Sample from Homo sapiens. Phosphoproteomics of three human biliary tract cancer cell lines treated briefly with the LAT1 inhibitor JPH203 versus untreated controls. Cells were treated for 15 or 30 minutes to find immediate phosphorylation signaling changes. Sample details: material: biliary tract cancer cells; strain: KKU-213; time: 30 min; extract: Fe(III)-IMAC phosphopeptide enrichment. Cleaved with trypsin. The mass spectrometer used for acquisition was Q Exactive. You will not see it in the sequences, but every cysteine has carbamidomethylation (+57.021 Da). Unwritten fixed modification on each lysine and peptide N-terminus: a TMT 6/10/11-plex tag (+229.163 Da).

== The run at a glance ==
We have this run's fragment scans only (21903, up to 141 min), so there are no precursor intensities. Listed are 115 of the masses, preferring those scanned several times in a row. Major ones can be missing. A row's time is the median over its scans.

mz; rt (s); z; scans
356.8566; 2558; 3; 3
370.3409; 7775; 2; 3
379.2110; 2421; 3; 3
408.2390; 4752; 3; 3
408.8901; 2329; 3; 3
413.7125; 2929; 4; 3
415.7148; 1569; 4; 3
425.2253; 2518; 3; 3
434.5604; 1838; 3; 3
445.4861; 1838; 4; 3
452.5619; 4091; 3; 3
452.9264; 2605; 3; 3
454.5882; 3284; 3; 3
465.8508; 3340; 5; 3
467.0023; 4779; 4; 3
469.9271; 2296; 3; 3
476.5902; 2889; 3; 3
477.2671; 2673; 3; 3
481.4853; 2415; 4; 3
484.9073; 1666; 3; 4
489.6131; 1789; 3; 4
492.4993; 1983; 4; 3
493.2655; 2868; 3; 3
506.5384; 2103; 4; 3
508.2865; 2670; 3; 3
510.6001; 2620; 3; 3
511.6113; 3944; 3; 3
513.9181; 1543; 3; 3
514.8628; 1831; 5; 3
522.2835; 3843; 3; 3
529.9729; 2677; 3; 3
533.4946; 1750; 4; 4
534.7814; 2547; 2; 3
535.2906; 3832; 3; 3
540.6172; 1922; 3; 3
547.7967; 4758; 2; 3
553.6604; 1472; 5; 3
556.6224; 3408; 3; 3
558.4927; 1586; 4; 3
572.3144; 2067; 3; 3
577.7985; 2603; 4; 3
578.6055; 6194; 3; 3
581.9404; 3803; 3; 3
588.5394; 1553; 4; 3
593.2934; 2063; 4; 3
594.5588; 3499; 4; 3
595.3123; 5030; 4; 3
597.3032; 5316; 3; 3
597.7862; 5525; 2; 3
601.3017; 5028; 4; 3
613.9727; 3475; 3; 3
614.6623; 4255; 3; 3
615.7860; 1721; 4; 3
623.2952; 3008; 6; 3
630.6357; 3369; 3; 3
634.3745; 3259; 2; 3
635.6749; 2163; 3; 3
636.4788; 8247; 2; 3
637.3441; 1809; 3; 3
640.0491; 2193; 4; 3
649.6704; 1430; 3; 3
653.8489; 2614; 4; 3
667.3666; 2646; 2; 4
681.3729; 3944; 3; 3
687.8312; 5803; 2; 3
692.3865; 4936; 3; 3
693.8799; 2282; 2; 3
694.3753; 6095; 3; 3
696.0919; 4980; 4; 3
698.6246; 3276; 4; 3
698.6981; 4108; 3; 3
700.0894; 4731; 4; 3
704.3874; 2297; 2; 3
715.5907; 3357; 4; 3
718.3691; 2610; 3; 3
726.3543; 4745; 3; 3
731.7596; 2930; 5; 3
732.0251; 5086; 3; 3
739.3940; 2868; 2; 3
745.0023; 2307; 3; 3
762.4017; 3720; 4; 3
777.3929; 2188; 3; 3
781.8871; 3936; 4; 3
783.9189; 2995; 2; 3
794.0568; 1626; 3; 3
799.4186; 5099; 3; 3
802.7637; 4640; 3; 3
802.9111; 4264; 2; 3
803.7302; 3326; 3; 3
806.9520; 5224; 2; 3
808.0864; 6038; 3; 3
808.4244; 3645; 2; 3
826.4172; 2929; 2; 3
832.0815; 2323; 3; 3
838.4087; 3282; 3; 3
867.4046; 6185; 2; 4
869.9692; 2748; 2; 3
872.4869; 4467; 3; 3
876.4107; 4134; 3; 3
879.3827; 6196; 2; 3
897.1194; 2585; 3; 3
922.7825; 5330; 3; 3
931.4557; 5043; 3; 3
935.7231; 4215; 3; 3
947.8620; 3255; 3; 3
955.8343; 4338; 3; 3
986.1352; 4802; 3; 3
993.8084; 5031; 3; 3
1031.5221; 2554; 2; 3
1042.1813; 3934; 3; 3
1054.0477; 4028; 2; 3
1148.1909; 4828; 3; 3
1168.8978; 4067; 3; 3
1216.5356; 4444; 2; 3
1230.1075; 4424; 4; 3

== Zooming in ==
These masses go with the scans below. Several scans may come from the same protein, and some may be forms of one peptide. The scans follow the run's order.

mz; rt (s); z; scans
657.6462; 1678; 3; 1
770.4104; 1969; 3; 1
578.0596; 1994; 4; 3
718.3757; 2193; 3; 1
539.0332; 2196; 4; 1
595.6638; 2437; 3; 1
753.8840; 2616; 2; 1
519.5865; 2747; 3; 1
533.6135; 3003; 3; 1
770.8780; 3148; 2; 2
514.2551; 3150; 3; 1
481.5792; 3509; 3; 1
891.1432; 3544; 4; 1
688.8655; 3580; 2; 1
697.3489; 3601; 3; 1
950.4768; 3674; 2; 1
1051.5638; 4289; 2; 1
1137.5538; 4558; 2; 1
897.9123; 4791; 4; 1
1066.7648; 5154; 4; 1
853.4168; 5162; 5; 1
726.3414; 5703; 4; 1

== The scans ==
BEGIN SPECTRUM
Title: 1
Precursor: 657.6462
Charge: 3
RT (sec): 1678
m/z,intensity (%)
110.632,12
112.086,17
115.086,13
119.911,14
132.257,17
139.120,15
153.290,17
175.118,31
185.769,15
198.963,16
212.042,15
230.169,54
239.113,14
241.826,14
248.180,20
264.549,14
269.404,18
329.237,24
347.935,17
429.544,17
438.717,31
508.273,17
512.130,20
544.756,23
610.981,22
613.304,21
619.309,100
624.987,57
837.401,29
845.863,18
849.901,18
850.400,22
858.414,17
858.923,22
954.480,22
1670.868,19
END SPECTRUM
First choice: unidentified

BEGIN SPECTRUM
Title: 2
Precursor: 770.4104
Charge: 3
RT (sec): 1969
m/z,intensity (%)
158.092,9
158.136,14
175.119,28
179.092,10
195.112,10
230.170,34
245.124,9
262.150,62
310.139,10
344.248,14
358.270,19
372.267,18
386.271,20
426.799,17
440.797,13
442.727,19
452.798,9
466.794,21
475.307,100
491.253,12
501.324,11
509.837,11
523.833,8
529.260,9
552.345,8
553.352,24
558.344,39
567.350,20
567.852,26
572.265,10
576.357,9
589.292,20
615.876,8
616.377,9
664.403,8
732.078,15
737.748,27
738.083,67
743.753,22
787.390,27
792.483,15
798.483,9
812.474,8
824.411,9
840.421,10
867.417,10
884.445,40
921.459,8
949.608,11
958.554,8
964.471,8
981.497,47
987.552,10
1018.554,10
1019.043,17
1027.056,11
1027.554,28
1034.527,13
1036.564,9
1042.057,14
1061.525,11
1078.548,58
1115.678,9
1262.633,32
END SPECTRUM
First choice: RKHS(+79.97)PSPPPPTPTESR (0.99)
Protein: SWI/SNF complex subunit SMARCC1 (SMARCC1, Q92922)
Peak identities: y1-NH3 (158.092), y1 (175.119), int PP (195.112), cleaved tag (230.170), y2-NH3 (245.124), y2 (262.150), b2^2 (372.267), b1 (386.271), b3^2 (440.797), y8^2 (442.727), b4-H3PO4^2 (475.307), y9^2 (491.253), b5-H3PO4^2 (523.833), b6-H3PO4^2 (567.350), b6-H3PO4^2 isotope (567.852), y5-NH3 (572.265), y5 (589.292), b7-H3PO4^2 (615.876), b7-H3PO4^2 isotope (616.377), b8-H3PO4^2 (664.403), precursor-H3PO4^3 (737.748), precursor-H3PO4^3 isotope (738.083), y7 (787.390), y8-NH3 (867.417), y8 (884.445), b4-H3PO4 (949.608), y9-NH3 (964.471), y9 (981.497), y10-NH3 (1061.525), y10 (1078.548), y12 (1262.633)

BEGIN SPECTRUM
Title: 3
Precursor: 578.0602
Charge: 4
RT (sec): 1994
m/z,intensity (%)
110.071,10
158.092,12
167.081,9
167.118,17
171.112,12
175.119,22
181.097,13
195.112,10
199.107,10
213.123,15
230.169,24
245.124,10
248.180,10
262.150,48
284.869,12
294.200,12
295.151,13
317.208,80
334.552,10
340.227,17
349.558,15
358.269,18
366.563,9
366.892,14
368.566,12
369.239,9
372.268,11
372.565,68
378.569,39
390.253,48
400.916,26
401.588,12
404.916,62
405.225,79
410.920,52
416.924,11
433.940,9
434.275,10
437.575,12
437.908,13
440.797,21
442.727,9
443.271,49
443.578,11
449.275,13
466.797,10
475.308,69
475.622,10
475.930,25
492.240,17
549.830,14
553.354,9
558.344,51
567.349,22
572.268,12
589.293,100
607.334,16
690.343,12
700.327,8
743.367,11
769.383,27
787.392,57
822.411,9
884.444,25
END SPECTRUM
The same neutral mass as scan 2, in a different charge state and at about the same time. Recurring here: that scan's b2^2, b3^2, y1, y2, y5, y7, y8 and y8^2.
First choice: RKHS(+79.97)PSPPPPTPTESR (0.98)
Protein: SWI/SNF complex subunit SMARCC1 (SMARCC1, Q92922)
Peak identities: Imm-H (110.071), y1-NH3 (158.092), y1 (175.119), cleaved tag (230.169), y2-NH3 (245.124), y2 (262.150), b3^3 (294.200), y5^2 (295.151), b2^2 (372.268), b3^2 (440.797), y8^2 (442.727), b7^3 (443.578), b4-H3PO4^2 (475.308), b8^3 (475.930), y4 (492.240), b6-H3PO4^2 (567.349), y5-NH3 (572.268), y5 (589.293), b6-H2O^2 (607.334), y6 (690.343), y7-H2O (769.383), y7 (787.392), y8 (884.444)

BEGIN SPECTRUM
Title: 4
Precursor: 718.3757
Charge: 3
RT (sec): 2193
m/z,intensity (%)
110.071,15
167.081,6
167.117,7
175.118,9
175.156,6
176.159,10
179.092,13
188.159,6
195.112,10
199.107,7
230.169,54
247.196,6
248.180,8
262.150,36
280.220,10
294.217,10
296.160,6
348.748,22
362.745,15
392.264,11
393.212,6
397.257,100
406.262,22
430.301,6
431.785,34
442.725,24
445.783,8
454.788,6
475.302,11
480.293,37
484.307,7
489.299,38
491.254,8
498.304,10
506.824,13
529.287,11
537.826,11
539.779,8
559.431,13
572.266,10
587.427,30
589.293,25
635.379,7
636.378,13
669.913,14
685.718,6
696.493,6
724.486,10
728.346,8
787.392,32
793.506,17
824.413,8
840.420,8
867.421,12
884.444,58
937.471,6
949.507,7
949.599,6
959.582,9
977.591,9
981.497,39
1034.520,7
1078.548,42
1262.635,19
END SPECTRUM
Against scan 2, the neutral mass is about 156.10 Da lighter. Recurring here: that scan's y5, y7, y8, y8^2, y9, y9^2, y10 and y12. Moved by the same mass, divided by the ion's charge: that scan's b2^2 to 294.217 (b1^2 here), b3^2 to 362.745 (b2^2 here).
First choice: KHS(+79.97)PSPPPPTPTESR (0.95)
Protein: SWI/SNF complex subunit SMARCC1 (SMARCC1, Q92922)
Peak identities: Imm-H (110.071), int PP-CO (167.117), y1 (175.118), int PP (195.112), int PT (199.107), cleaved tag (230.169), y2 (262.150), b1^2 (294.217), int PPT (296.160), b2^2 (362.745), int PPPT (393.212), b3-H3PO4^2 (397.257), y8^2 (442.725), b4-H3PO4^2 (445.783), b5-H3PO4^2 (489.299), y9^2 (491.254), b5-H2O^2 (529.287), b6-H3PO4^2 (537.826), y10^2 (539.779), a1 (559.431), y5-NH3 (572.266), b1 (587.427), y5 (589.293), precursor-H3PO4^3 (685.718), a2 (696.493), b2 (724.486), y7 (787.392), b3-H3PO4 (793.506), y8-NH3 (867.421), y8 (884.444), b5-H3PO4 (977.591), y9 (981.497), y10 (1078.548), y12 (1262.635)

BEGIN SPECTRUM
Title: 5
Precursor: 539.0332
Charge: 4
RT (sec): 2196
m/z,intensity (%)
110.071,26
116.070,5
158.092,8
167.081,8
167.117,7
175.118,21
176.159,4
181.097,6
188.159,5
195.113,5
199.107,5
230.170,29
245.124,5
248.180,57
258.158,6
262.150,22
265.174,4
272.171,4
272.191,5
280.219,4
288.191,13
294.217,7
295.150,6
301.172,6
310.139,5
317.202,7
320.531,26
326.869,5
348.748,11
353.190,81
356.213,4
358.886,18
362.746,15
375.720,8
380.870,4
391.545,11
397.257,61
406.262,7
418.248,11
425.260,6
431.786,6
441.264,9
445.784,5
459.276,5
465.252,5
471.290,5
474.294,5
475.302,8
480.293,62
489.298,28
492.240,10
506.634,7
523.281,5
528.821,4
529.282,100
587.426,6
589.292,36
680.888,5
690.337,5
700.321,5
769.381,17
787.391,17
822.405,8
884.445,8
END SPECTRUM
Same neutral mass as scan 4, at another charge and at about the same time. Shared peaks include that scan's b1, b1^2, b2^2, y1, y2, y5, y7 and y8.
First choice: KHS(+79.97)PSPPPPTPTESR (0.90) or KHSPS(+79.97)PPPPTPTESR (0.05)
These differ only in where the modification sits.
Protein: SWI/SNF complex subunit SMARCC1 (SMARCC1, Q92922)
Peak identities (top candidate): Imm-H (110.071), y1-NH3 (158.092), int PP-CO (167.117), y1 (175.118), int PT-H2O (181.097), int PP (195.113), int PT (199.107), cleaved tag (230.170), y2-NH3 (245.124), y2 (262.150), b1^2 (294.217), y5^2 (295.150), b2^2 (362.746), b6^3 (391.545), b3-H3PO4^2 (397.257), b4-H3PO4^2 (445.784), b5-H3PO4^2 (489.298), y4 (492.240), b5-H2O^2 (529.282), b1 (587.426), y5 (589.292), y6 (690.337), y7-H2O (769.381), y7 (787.391), y8 (884.445)

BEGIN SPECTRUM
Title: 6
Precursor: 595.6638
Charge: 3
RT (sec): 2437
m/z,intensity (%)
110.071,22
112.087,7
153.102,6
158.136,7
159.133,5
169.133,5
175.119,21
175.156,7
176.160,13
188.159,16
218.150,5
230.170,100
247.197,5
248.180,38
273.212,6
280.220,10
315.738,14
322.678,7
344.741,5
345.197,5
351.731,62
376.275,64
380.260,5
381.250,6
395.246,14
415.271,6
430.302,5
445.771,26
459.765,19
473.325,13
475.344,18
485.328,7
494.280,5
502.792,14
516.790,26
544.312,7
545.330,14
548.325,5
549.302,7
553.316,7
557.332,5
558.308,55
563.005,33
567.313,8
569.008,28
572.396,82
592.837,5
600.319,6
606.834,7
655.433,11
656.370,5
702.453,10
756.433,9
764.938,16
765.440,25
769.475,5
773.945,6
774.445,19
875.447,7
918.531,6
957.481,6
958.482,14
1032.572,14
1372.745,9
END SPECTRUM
First choice: KDSENT(+79.97)PVK (0.99)
Protein: SWI/SNF complex subunit SMARCC1 (SMARCC1, Q92922)
Peak identities: cleaved tag (230.170), b2^2 (351.731), y1 (376.275), b3^2 (395.246), b4^2 (459.765), y2 (475.344), b5^2 (516.790), b6-H3PO4^2 (558.308), precursor-H3PO4^3 (563.005), y3 (572.396), b7-H3PO4^2 (606.834), y4-H3PO4 (655.433), b8-H3PO4^2 (656.370), b2 (702.453), y5-H3PO4 (769.475), b4 (918.531), b5 (1032.572)

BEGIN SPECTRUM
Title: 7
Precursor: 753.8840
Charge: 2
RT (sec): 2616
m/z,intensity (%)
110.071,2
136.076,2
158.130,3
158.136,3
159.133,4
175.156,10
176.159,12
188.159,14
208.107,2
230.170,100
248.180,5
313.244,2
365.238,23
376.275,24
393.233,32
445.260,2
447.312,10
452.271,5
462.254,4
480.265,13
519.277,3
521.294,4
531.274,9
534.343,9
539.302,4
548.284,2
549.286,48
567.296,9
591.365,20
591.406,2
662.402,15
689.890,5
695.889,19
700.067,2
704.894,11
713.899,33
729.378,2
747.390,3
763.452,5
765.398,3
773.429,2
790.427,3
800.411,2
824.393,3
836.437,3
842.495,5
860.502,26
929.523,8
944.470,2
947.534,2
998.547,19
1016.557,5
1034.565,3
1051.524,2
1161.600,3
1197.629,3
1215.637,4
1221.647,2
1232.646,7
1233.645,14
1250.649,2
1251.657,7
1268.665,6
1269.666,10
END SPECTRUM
First choice: YSS(+79.97)PTAGSAK (0.98)
Protein: Retinoblastoma-like protein 1 (RBL1, P28749)
Peak identities: Imm-Y (136.076), cleaved tag (230.170), a1 (365.238), y1 (376.275), b1 (393.233), y2 (447.312), a2 (452.271), b2-H2O (462.254), b2 (480.265), y3 (534.343), b3-H3PO4 (549.286), y4 (591.365), y5 (662.402), precursor-H3PO4^2 (704.894), b5-H3PO4 (747.390), y6 (763.452), y7-H2O (842.495), y7 (860.502), y8-H3PO4 (929.523), y9-H3PO4 (1016.557)

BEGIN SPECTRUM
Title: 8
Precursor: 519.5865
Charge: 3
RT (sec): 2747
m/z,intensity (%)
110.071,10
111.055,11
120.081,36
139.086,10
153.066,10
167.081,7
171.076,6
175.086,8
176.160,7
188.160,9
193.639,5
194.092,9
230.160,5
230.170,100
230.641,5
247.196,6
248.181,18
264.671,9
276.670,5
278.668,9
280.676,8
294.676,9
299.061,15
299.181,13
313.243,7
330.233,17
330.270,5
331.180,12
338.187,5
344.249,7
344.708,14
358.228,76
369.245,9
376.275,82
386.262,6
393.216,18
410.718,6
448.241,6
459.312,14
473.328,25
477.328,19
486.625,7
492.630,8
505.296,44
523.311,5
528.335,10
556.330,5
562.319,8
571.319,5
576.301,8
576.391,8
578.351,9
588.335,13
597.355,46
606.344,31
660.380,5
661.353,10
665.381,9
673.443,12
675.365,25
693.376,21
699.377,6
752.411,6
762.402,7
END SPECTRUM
First choice: QFTSSS(+79.97)SM(+15.99)K (0.30) or QFTSSSS(+79.97)M(+15.99)K (0.30) or QFTSS(+79.97)SSM(+15.99)K (0.30) or QFTS(+79.97)SSSM(+15.99)K (0.10)
These differ only in where the modification sits.
Protein: Keratin, type I cytoskeletal 14 (KRT14, P02533) (or a close relative), a common contaminant
Peak identities (top candidate): Imm-F (120.081), cleaved tag (230.170), a1 (330.233), b1 (358.228), y1 (376.275), y2-CH4SO (459.312), b2 (505.296), y2 (523.311), a3 (578.351), b3-H2O (588.335), b3 (606.344), a4 (665.381), b4-H2O (675.365), b4 (693.376), b5-H2O (762.402)

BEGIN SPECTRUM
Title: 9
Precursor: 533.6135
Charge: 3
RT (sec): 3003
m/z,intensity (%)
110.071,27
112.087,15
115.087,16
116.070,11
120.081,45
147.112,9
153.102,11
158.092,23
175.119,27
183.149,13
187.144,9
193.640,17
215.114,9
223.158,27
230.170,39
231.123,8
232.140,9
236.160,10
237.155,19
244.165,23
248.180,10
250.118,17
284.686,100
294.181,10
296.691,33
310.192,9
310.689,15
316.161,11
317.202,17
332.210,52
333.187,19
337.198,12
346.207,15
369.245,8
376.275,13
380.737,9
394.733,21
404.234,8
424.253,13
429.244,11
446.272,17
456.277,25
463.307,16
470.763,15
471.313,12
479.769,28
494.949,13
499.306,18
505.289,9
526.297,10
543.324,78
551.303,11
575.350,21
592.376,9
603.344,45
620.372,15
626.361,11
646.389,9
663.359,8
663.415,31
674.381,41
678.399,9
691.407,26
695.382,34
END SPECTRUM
First choice: RSFAPST(+79.97)PLTGR (0.80) or RSFAPS(+79.97)TPLTGR (0.15)
These differ only in where the modification sits.
Protein: Retinoblastoma-like protein 1 (RBL1, P28749)
Peak identities (top candidate): Imm-R-NH3 (112.087), Imm-F (120.081), y1-NH3 (158.092), y1 (175.119), b1^2 (193.640), y2-NH3 (215.114), cleaved tag (230.170), y2 (232.140), b2^2 (237.155), b3^2 (310.689), y3-NH3 (316.161), y3 (333.187), b4^2 (346.207), b5^2 (394.733), y4-NH3 (429.244), y4 (446.272), b2-NH3 (456.277), b7-H3PO4^2 (479.769), y5-NH3 (526.297), y5 (543.324), a3 (592.376), b3-NH3 (603.344), b3 (620.372), y6-H3PO4 (626.361), a4 (663.415), b4-NH3 (674.381), b4 (691.407)

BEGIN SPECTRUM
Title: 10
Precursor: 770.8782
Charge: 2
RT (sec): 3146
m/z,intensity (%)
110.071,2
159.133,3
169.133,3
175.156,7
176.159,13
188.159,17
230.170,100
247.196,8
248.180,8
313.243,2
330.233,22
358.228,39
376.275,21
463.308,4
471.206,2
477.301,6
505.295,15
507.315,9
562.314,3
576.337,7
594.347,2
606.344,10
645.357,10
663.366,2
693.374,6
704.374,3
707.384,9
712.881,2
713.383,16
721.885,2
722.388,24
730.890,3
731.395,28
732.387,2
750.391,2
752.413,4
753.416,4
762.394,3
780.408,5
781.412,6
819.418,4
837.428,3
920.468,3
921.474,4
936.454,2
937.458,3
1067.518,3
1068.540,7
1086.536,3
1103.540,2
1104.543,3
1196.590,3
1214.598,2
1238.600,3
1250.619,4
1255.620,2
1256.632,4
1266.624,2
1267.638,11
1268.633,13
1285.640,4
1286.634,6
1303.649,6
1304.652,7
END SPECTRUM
First choice: QFTSSS(+79.97)SMK (0.75) or QFTSSSS(+79.97)MK (0.25)
These differ only in where the modification sits.
Protein: Keratin, type I cytoskeletal 14 (KRT14, P02533) (or a close relative), a common contaminant
Peak identities (top candidate): cleaved tag (230.170), a1 (330.233), b1 (358.228), y1 (376.275), a2 (477.301), b2 (505.295), y2 (507.315), y3-H2O (576.337), y3 (594.347), b3 (606.344), y4-H3PO4 (663.366), b4 (693.374), precursor-H3PO4^2 (721.885), a5 (752.413), b5-H2O (762.394), b5 (780.408), y6-H3PO4 (837.428), b7-H3PO4 (936.454), b7-H3PO4 isotope (937.458)

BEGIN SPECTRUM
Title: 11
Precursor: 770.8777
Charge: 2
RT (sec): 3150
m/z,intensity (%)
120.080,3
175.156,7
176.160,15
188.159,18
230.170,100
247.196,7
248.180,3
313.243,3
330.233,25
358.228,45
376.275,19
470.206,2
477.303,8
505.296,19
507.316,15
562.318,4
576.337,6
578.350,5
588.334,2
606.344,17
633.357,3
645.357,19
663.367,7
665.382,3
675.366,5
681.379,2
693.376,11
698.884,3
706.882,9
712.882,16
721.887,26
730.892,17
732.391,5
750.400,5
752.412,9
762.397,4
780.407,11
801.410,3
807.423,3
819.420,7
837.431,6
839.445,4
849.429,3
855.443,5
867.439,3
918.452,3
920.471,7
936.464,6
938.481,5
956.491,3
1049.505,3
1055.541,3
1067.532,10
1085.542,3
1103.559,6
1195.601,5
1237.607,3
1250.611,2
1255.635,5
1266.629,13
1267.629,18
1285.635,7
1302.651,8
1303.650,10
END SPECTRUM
First choice: QFTSSSS(+79.97)MK (0.98)
Protein: Keratin, type I cytoskeletal 14 (KRT14, P02533) (or a close relative), a common contaminant
Peak identities: Imm-F (120.080), cleaved tag (230.170), a1 (330.233), b1 (358.228), y1 (376.275), a2 (477.303), b2 (505.296), y2 (507.316), y3-H3PO4 (576.337), a3 (578.350), b3-H2O (588.334), b3 (606.344), y4-H3PO4 (663.367), a4 (665.382), b4-H2O (675.366), b4 (693.376), precursor-H3PO4^2 (721.887), y5-H3PO4 (750.400), a5 (752.412), b5-H2O (762.397), b5 (780.407), y6-H3PO4 (837.431), a6 (839.445), b6-H2O (849.429), b6 (867.439), b7-H3PO4 (936.464), y7-H3PO4 (938.481), y8-H3PO4 (1085.542)

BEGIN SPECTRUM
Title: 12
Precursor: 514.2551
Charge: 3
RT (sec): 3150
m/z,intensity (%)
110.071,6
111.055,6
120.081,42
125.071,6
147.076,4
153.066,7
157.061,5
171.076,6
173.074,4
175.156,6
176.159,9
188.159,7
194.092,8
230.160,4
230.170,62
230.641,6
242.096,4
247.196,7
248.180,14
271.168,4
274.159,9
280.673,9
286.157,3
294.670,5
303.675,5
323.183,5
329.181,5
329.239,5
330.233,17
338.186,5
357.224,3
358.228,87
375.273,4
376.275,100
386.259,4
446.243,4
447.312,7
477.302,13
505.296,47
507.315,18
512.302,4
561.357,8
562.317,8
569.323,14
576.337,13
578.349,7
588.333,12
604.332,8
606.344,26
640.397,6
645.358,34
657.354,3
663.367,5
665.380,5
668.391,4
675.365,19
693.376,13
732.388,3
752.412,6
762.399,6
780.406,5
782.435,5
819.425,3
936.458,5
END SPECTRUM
Same neutral mass as scan 11, at another charge and at about the same time. Shared peaks include that scan's b1, b2, b3, b4, b5, y1 and y2.
First choice: QFTSSSS(+79.97)MK (0.85) or QFTSSS(+79.97)SMK (0.15)
These differ only in where the modification sits.
Protein: Keratin, type I cytoskeletal 14 (KRT14, P02533) (or a close relative), a common contaminant
Peak identities (top candidate): Imm-F (120.081), cleaved tag (230.170), a1 (330.233), b1 (358.228), y1 (376.275), a2 (477.302), b2 (505.296), y2 (507.315), y3-H3PO4 (576.337), a3 (578.349), b3-H2O (588.333), b3 (606.344), y4-H3PO4 (663.367), a4 (665.380), b4-H2O (675.365), b4 (693.376), a5 (752.412), b5-H2O (762.399), b5 (780.406), b7-H3PO4 (936.458)

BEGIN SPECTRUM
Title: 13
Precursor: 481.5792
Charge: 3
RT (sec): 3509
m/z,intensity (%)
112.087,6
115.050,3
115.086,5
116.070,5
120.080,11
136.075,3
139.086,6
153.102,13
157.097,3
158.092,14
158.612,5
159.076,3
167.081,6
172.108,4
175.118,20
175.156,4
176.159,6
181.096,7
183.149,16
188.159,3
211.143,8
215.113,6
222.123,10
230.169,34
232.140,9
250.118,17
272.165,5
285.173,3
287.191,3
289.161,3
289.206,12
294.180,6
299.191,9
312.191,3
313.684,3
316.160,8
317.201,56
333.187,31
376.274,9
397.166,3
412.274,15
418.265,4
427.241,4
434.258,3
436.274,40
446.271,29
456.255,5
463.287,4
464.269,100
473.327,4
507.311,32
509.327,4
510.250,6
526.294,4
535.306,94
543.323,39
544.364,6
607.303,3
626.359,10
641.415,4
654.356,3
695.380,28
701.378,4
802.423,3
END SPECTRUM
First choice: SFAPST(+79.97)PLTGR (0.95) or SFAPS(+79.97)TPLTGR (0.05)
These differ only in where the modification sits.
Protein: Retinoblastoma-like protein 1 (RBL1, P28749)
Peak identities (top candidate): Imm-R-NH3 (112.087), Imm-F (120.080), y1-NH3 (158.092), int TG (159.076), y1 (175.118), int PL-CO (183.149), int PL (211.143), y2-NH3 (215.113), cleaved tag (230.169), y2 (232.140), y5^2 (272.165), a1 (289.206), int PLT-H2O (294.180), int PLT (312.191), y6-H3PO4^2 (313.684), y3-NH3 (316.160), b1 (317.201), y3 (333.187), a2 (436.274), y4 (446.271), b2 (464.269), a3 (507.311), y5-NH3 (526.294), b3 (535.306), y5 (543.323), y6-H3PO4 (626.359), b5-H2O (701.378), b6-H3PO4 (802.423)

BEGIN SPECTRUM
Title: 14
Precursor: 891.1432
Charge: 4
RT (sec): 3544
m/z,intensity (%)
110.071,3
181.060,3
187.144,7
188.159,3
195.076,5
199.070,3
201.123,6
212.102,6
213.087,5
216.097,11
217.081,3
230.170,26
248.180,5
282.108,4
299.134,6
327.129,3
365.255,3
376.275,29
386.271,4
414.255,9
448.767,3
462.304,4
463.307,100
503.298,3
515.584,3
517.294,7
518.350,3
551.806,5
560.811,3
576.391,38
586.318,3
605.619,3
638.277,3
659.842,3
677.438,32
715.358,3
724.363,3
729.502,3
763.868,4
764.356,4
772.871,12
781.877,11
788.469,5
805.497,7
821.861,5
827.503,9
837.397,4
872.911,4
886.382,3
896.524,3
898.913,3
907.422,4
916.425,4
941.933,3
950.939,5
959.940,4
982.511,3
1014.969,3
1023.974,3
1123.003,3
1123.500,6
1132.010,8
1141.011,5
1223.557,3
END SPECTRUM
First choice: RGLRDS(+79.97)HSSEEDEASS(+79.97)QT(+79.97)DLSQTISK (0.10) or RGLRDS(+79.97)HSSEEDEAS(+79.97)SQT(+79.97)DLSQTISK (0.10) or RGLRDS(+79.97)HSSEEDEAS(+79.97)S(+79.97)QTDLSQTISK (0.10) or RGLRDS(+79.97)HSSEEDEASS(+79.97)QTDLS(+79.97)QTISK (0.10)
These differ only in where the modification sits.
Protein: Torsin-1A-interacting protein 1 (TOR1AIP1, Q5JTV8), if the peptide is right
Peak identities (top candidate): Imm-H (110.071), int SE-H2O (199.070), int LS (201.123), int SQ (216.097), int SE (217.081), cleaved tag (230.170), y1 (376.275), b1 (386.271), b5^2 (414.255), b6-H3PO4^2 (448.767), y2 (463.307), b7-H3PO4^2 (517.294), b8-H3PO4^2 (560.811), y3 (576.391), y4 (677.438), y10^2 (715.358), y5-NH3 (788.469), y5 (805.497), b5 (827.503), b6-H3PO4 (896.524), y15-H3PO4^2 (950.939), y18-H3PO4^2 (1123.500)

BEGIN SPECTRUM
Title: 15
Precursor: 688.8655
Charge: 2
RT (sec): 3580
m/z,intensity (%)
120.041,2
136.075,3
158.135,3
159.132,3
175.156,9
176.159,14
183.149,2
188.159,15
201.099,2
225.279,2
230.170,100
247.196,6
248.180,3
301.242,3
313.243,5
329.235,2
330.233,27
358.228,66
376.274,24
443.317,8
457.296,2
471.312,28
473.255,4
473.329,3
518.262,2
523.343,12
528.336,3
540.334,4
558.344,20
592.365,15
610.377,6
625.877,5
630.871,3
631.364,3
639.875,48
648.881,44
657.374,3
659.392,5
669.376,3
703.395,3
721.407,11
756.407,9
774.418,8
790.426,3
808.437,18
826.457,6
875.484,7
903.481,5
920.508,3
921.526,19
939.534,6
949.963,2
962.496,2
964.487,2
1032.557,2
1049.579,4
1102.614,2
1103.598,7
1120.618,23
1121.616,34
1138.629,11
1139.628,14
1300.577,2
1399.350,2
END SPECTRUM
First choice: QLSES(+79.97)FK (0.90) or QLS(+79.97)ESFK (0.10)
These differ only in where the modification sits.
Protein: FACT complex subunit SSRP1 (SSRP1, Q08945)
Peak identities (top candidate): cleaved tag (230.170), a1 (330.233), b1 (358.228), y1 (376.274), a2 (443.317), b2 (471.312), y2 (523.343), b3-H2O (540.334), b3 (558.344), y3-H3PO4 (592.365), precursor-H3PO4^2 (639.875), b4-H2O (669.376), y4-H3PO4 (721.407), b5-H3PO4 (756.407), y5-H3PO4 (808.437), b6-H3PO4 (903.481), y6-H3PO4 (921.526)

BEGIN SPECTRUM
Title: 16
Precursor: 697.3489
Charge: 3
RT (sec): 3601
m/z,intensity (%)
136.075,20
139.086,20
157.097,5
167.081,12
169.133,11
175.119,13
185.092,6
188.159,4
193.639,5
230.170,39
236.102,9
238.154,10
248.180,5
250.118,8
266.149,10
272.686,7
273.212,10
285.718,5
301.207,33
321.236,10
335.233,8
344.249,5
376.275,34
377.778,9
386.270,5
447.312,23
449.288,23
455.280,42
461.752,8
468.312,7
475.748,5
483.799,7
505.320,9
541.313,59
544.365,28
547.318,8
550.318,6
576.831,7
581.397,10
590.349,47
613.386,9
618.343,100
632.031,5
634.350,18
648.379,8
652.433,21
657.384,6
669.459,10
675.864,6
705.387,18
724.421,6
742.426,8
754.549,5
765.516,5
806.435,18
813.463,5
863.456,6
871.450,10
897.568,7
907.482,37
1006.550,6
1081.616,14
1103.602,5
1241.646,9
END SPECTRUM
First choice: RVIAIDS(+79.97)DAES(+79.97)PAK (0.99)
Protein: Retinoblastoma-like protein 1 (RBL1, P28749)
Peak identities: b1^2 (193.639), cleaved tag (230.170), y3^2 (272.686), b4^2 (335.233), y1 (376.275), b1 (386.270), y2 (447.312), b6^2 (449.288), b2-NH3 (468.312), b7-H3PO4^2 (483.799), b8-H3PO4^2 (541.313), y3 (544.365), b9-H3PO4^2 (576.831), b3-NH3 (581.397), y4-H3PO4 (613.386), b4-NH3 (652.433), b4 (669.459), y5-H3PO4 (742.426), b5-NH3 (765.516), y6-H3PO4 (813.463), b6 (897.568), b8-H3PO4 (1081.616)

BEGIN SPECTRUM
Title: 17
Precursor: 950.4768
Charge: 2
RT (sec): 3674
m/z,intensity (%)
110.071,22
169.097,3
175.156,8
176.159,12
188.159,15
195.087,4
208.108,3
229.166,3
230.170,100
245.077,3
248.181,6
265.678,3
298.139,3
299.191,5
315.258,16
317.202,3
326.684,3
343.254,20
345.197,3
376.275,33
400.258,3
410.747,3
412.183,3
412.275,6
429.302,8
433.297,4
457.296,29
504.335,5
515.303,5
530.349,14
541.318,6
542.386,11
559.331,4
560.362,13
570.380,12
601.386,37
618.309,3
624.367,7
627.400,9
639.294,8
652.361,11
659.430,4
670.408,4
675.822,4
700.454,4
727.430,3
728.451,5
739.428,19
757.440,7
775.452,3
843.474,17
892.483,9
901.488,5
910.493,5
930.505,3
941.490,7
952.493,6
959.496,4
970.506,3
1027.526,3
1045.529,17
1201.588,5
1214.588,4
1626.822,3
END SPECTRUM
First choice: LNLGTDSDSS(+79.97)PQK (0.95)
Protein: Serine/threonine-protein kinase N1 (PKN1, Q16512)
Peak identities: cleaved tag (230.170), a1 (315.258), b1 (343.254), y1 (376.275), a2 (429.302), b2 (457.296), y2 (504.335), a3 (542.386), b3 (570.380), y3 (601.386), b4 (627.400), y4-H3PO4 (670.408), a5 (700.454), b5 (728.451), y5-H3PO4 (757.440), b6 (843.474), precursor-H3PO4^2 (901.488), b7 (930.505), y7-H3PO4 (959.496), b8-H2O (1027.526), b8 (1045.529), b10-H3PO4 (1201.588)

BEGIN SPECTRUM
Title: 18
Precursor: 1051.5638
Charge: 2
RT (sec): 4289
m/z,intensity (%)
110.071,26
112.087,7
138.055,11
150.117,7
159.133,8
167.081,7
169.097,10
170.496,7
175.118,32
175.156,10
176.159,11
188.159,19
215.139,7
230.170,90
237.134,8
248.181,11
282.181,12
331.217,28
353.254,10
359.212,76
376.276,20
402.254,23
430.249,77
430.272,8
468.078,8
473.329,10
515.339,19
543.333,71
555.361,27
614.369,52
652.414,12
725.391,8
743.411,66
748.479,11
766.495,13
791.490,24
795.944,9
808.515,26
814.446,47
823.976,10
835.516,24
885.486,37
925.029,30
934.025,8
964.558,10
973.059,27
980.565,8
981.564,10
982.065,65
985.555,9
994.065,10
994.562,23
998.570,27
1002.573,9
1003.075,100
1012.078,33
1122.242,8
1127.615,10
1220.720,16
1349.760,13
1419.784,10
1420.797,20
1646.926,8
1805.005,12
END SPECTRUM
First choice: EALAEAALES(+79.97)PRPALVR (0.99)
Protein: Na(+)/H(+) exchange regulatory cofactor NHE-RF1 (NHERF1, O14745)
Peak identities: Imm-R-NH3 (112.087), int PA (169.097), y1 (175.118), cleaved tag (230.170), int PAL (282.181), a1 (331.217), b1 (359.212), a2 (402.254), b2 (430.249), a3 (515.339), b3 (543.333), y5 (555.361), b4 (614.369), b5 (743.411), y7-NH3 (791.490), y7 (808.515), b6 (814.446), b7 (885.486), b8-H2O (980.565), b8-H2O isotope (981.564), b8 (998.570), precursor-H3PO4^2 (1002.573), b9 (1127.615)

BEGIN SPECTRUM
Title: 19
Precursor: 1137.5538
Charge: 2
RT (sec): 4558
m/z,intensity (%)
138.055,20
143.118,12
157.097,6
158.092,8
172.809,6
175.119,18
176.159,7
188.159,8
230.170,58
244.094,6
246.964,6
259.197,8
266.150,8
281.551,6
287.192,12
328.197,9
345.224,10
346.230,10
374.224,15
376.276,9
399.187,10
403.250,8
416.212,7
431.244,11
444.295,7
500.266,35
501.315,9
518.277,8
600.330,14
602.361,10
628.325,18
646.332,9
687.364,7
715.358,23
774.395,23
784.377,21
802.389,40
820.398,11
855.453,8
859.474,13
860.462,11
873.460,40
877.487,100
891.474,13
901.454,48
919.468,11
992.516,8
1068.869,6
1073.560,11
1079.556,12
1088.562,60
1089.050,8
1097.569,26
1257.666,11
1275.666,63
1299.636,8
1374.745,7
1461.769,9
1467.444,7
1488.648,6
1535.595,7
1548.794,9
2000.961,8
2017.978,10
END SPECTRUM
First choice: GSGSQS(+79.97)SVPSVDQFTGVGIR (0.80) or GSGSQSS(+79.97)VPSVDQFTGVGIR (0.10)
These differ only in where the modification sits.
Protein: Structural maintenance of chromosomes protein 3 (SMC3, Q9UQE7)
Peak identities (top candidate): int GV (157.097), y1-NH3 (158.092), y1 (175.119), cleaved tag (230.170), int DQ (244.094), a1 (259.197), b1 (287.192), y3-NH3 (328.197), y3 (345.224), a2 (346.230), b2 (374.224), int PSVD (399.187), a3 (403.250), b3 (431.244), y4 (444.295), b4-H2O (500.266), y5 (501.315), b4 (518.277), y6 (602.361), b5-H2O (628.325), b5 (646.332), b6-H3PO4 (715.358), b7-H3PO4 (802.389), y8-H2O (859.474), y8-NH3 (860.462), y8 (877.487), b8-H3PO4 (901.454), y9 (992.516), precursor-H3PO4^2 (1088.562), y12-H2O (1257.666), y12 (1275.666), b12-H3PO4 (1299.636), y13 (1374.745), y14 (1461.769)

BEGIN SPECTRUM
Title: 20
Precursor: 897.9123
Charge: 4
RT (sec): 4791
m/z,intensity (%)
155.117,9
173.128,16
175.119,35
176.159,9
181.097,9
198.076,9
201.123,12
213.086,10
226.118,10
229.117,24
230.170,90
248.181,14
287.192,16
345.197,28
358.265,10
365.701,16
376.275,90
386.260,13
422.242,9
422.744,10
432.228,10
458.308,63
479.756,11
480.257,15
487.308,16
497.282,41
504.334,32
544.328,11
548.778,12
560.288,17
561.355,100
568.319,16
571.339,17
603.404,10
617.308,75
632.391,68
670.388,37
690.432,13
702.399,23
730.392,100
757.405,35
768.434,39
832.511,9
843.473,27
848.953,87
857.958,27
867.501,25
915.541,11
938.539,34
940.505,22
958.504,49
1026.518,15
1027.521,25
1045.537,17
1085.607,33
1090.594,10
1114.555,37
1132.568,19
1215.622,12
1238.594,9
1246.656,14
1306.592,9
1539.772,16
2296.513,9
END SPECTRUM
First choice: DSQGLLDSSLMAS(+79.97)GTAS(+79.97)RSEDEESLAGQK selected as M+1 (0.20) or DSQGLLDSSLMAS(+79.97)GTASRS(+79.97)EDEESLAGQK selected as M+1 (0.20) or DSQGLLDSSLMASGTAS(+79.97)RS(+79.97)EDEESLAGQK selected as M+1 (0.20) or DSQGLLDSSLMAS(+79.97)GT(+79.97)ASRSEDEESLAGQK selected as M+1 (0.15)
These differ only in where the modification sits.
Protein: Microspherule protein 1 (MCRS1, Q96EZ8), if the peptide is right
Peak identities (top candidate): int SL-CO (173.128), int SL (201.123), int LD (229.117), cleaved tag (230.170), b1 (345.197), y1-H2O (358.265), y1 (376.275), b2 (432.228), y2-NH3 (487.308), y2 (504.334), y3-NH3 (544.328), b3 (560.288), y3 (561.355), b4 (617.308), y4 (632.391), a5 (702.399), b5 (730.392), y6 (832.511), b6 (843.473), b7 (958.504), b8-H2O (1027.521), b8 (1045.537), y8 (1090.594), b9-H2O (1114.555), b9 (1132.568)

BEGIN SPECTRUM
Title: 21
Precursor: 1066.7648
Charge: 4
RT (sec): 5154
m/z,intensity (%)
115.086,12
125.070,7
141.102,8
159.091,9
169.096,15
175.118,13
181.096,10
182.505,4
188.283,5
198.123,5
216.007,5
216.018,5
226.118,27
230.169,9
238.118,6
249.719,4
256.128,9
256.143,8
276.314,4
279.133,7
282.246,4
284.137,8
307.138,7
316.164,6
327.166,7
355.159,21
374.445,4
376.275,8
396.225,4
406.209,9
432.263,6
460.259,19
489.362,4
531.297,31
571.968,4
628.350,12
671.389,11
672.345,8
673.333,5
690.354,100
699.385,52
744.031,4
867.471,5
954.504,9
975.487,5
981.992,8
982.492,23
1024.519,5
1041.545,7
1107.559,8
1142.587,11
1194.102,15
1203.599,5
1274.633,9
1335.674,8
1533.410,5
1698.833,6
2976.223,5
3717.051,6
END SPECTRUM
First choice: TEAPAPASSTPQEPWPGPTAPS(+79.97)PTSRPPWAVDPAFAER selected as M+1 (0.50) or TEAPAPASSTPQEPWPGPTAPSPTS(+79.97)RPPWAVDPAFAER selected as M+1 (0.25) or TEAPAPASSTPQEPWPGPTAPSPT(+79.97)SRPPWAVDPAFAER selected as M+1 (0.10)
These differ only in where the modification sits.
Protein: PDZ and LIM domain protein 7 (PDLIM7, Q9NR12)
Peak identities (top candidate): int AP-CO (141.102), Imm-W (159.091), int AP (169.096), y1 (175.118), int PQ-CO (198.123), int PQ (226.118), cleaved tag (230.169), int PAS-H2O (238.118), int PAS (256.128), int PW-CO (256.143), int PW (284.137), int PAF (316.164), int TPQ (327.166), int PQE (355.159), a2 (432.263), b2 (460.259), b3 (531.297), b4 (628.350), a5 (671.389), y6-H2O (672.345), y6-NH3 (673.333), y6 (690.354), b5 (699.385), b7 (867.471), b8 (954.504), y9 (975.487), y18-H3PO4^2 (981.992), y18-H3PO4^2 isotope (982.492), b9 (1041.545), b10 (1142.587)

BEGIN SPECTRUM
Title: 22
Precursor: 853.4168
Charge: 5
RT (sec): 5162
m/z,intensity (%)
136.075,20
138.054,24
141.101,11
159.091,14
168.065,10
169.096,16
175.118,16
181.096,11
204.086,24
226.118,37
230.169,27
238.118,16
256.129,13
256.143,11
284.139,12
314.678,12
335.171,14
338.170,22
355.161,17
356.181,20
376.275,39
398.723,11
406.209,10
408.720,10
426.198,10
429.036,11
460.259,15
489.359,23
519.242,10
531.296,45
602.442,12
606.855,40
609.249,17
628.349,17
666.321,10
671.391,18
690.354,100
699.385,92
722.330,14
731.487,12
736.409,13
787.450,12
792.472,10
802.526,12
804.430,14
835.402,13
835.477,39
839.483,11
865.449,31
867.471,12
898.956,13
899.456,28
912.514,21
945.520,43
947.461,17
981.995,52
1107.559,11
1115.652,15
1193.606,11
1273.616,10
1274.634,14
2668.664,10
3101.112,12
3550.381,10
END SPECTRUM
First choice: TEAPAPASSTPQEPWPGPTAPS(+79.97)PTSRPPWAVDPAFAER (0.85)
Protein: PDZ and LIM domain protein 7 (PDLIM7, Q9NR12)
Peak identities: Imm-W (159.091), y1 (175.118), cleaved tag (230.169), int PAS-H2O (238.118), int PAS (256.129), int PQE (355.161), b2 (460.259), b3 (531.296), b4 (628.349), int PPWAVD (666.321), a5 (671.391), y6 (690.354), b5 (699.385), a7 (839.483), b7 (867.471), y16^2 (898.956), y18-H3PO4^2 (981.995), y23-H3PO4^2 (1193.606)

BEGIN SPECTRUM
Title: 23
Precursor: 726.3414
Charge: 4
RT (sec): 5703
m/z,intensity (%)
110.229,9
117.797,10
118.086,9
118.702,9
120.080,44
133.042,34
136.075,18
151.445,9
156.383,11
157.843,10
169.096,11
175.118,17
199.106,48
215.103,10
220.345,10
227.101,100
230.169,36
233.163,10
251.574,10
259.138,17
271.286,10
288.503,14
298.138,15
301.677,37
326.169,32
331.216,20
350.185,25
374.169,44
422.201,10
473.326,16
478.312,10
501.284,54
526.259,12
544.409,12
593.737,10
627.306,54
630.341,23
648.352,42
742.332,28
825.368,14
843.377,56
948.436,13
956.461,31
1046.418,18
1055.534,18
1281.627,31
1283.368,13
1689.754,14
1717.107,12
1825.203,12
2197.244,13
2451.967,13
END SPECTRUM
First choice: TS(+79.97)TFCGTPEFLAPEVLTDTSYTR (0.60) or TST(+79.97)FCGTPEFLAPEVLTDTSYTR (0.35)
These differ only in where the modification sits.
Protein: Serine/threonine-protein kinase N1 (PKN1, Q16512)
Peak identities (top candidate): Imm-F (120.080), Imm-C(cam) (133.042), Imm-Y (136.075), int AP (169.096), y1 (175.118), int TP (199.106), int PE (227.101), cleaved tag (230.169), y2-NH3 (259.138), int APE (298.138), int PEV (326.169), b1 (331.216), int PEF (374.169), b3-H3PO4 (501.284), y4 (526.259), y5 (627.306), b4-H3PO4 (648.352), y6 (742.332), y7-H2O (825.368), y7 (843.377), y8 (956.461), b7-H2O (1046.418), y9 (1055.534), y11 (1281.627)

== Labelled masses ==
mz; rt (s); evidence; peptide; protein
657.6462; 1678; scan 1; no label; -
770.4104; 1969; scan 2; RKHS(+79.97)PSPPPPTPTESR; SMARCC1
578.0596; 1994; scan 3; RKHS(+79.97)PSPPPPTPTESR; SMARCC1
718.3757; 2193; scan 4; KHS(+79.97)PSPPPPTPTESR; SMARCC1
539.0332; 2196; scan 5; KHS(+79.97)PSPPPPTPTESR (site uncertain); SMARCC1
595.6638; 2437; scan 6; KDSENT(+79.97)PVK; SMARCC1
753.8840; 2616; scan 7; YSS(+79.97)PTAGSAK; RBL1
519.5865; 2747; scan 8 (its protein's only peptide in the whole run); QFTSSS(+79.97)SM(+15.99)K (site uncertain); KRT14 (or a close relative), a contaminant (rests on one peptide)
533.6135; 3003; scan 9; RSFAPST(+79.97)PLTGR (site uncertain); RBL1
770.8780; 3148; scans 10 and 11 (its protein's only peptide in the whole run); QFTSSSS(+79.97)MK; KRT14 (or a close relative), a contaminant (rests on one peptide)
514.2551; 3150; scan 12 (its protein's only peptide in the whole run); QFTSSSS(+79.97)MK (site uncertain); KRT14 (or a close relative), a contaminant (rests on one peptide)
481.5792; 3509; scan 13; SFAPST(+79.97)PLTGR (site uncertain); RBL1
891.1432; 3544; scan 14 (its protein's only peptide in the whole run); RGLRDS(+79.97)HSSEEDEASS(+79.97)QT(+79.97)DLSQTISK (only a guess); TOR1AIP1, if the peptide is right (rests on one peptide)
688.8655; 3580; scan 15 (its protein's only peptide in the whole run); QLSES(+79.97)FK (site uncertain); SSRP1 (rests on one peptide)
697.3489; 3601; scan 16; RVIAIDS(+79.97)DAES(+79.97)PAK; RBL1
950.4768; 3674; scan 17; LNLGTDSDSS(+79.97)PQK; PKN1
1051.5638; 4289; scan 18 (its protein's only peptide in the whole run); EALAEAALES(+79.97)PRPALVR; NHERF1 (rests on one peptide)
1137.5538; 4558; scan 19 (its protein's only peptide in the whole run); GSGSQS(+79.97)SVPSVDQFTGVGIR (site uncertain); SMC3 (rests on one peptide)
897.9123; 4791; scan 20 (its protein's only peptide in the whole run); DSQGLLDSSLMAS(+79.97)GTAS(+79.97)RSEDEESLAGQK selected as M+1 (only a guess); MCRS1, if the peptide is right (rests on one peptide)
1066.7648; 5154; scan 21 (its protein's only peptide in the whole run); TEAPAPASSTPQEPWPGPTAPS(+79.97)PTSRPPWAVDPAFAER selected as M+1 (site uncertain); PDLIM7 (rests on one peptide)
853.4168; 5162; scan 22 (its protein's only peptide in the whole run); TEAPAPASSTPQEPWPGPTAPS(+79.97)PTSRPPWAVDPAFAER; PDLIM7 (rests on one peptide)
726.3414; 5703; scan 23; TS(+79.97)TFCGTPEFLAPEVLTDTSYTR (site uncertain); PKN1

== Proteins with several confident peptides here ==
- Scans 2, 3, 4, 5 and 6: 3 peptides of SWI/SNF complex subunit SMARCC1 (SMARCC1, Q92922). These scans cover residues 325-340 and 393-401 of its 1105 residues.
- Scans 7, 9, 13 and 16: 4 peptides of Retinoblastoma-like protein 1 (RBL1, P28749). These scans cover residues 363-374, 648-657 and 1031-1044 of its 1068 residues.
- Scans 17 and 23: 2 peptides of Serine/threonine-protein kinase N1 (PKN1, Q16512). These scans cover residues 553-565 and 772-794 of its 942 residues.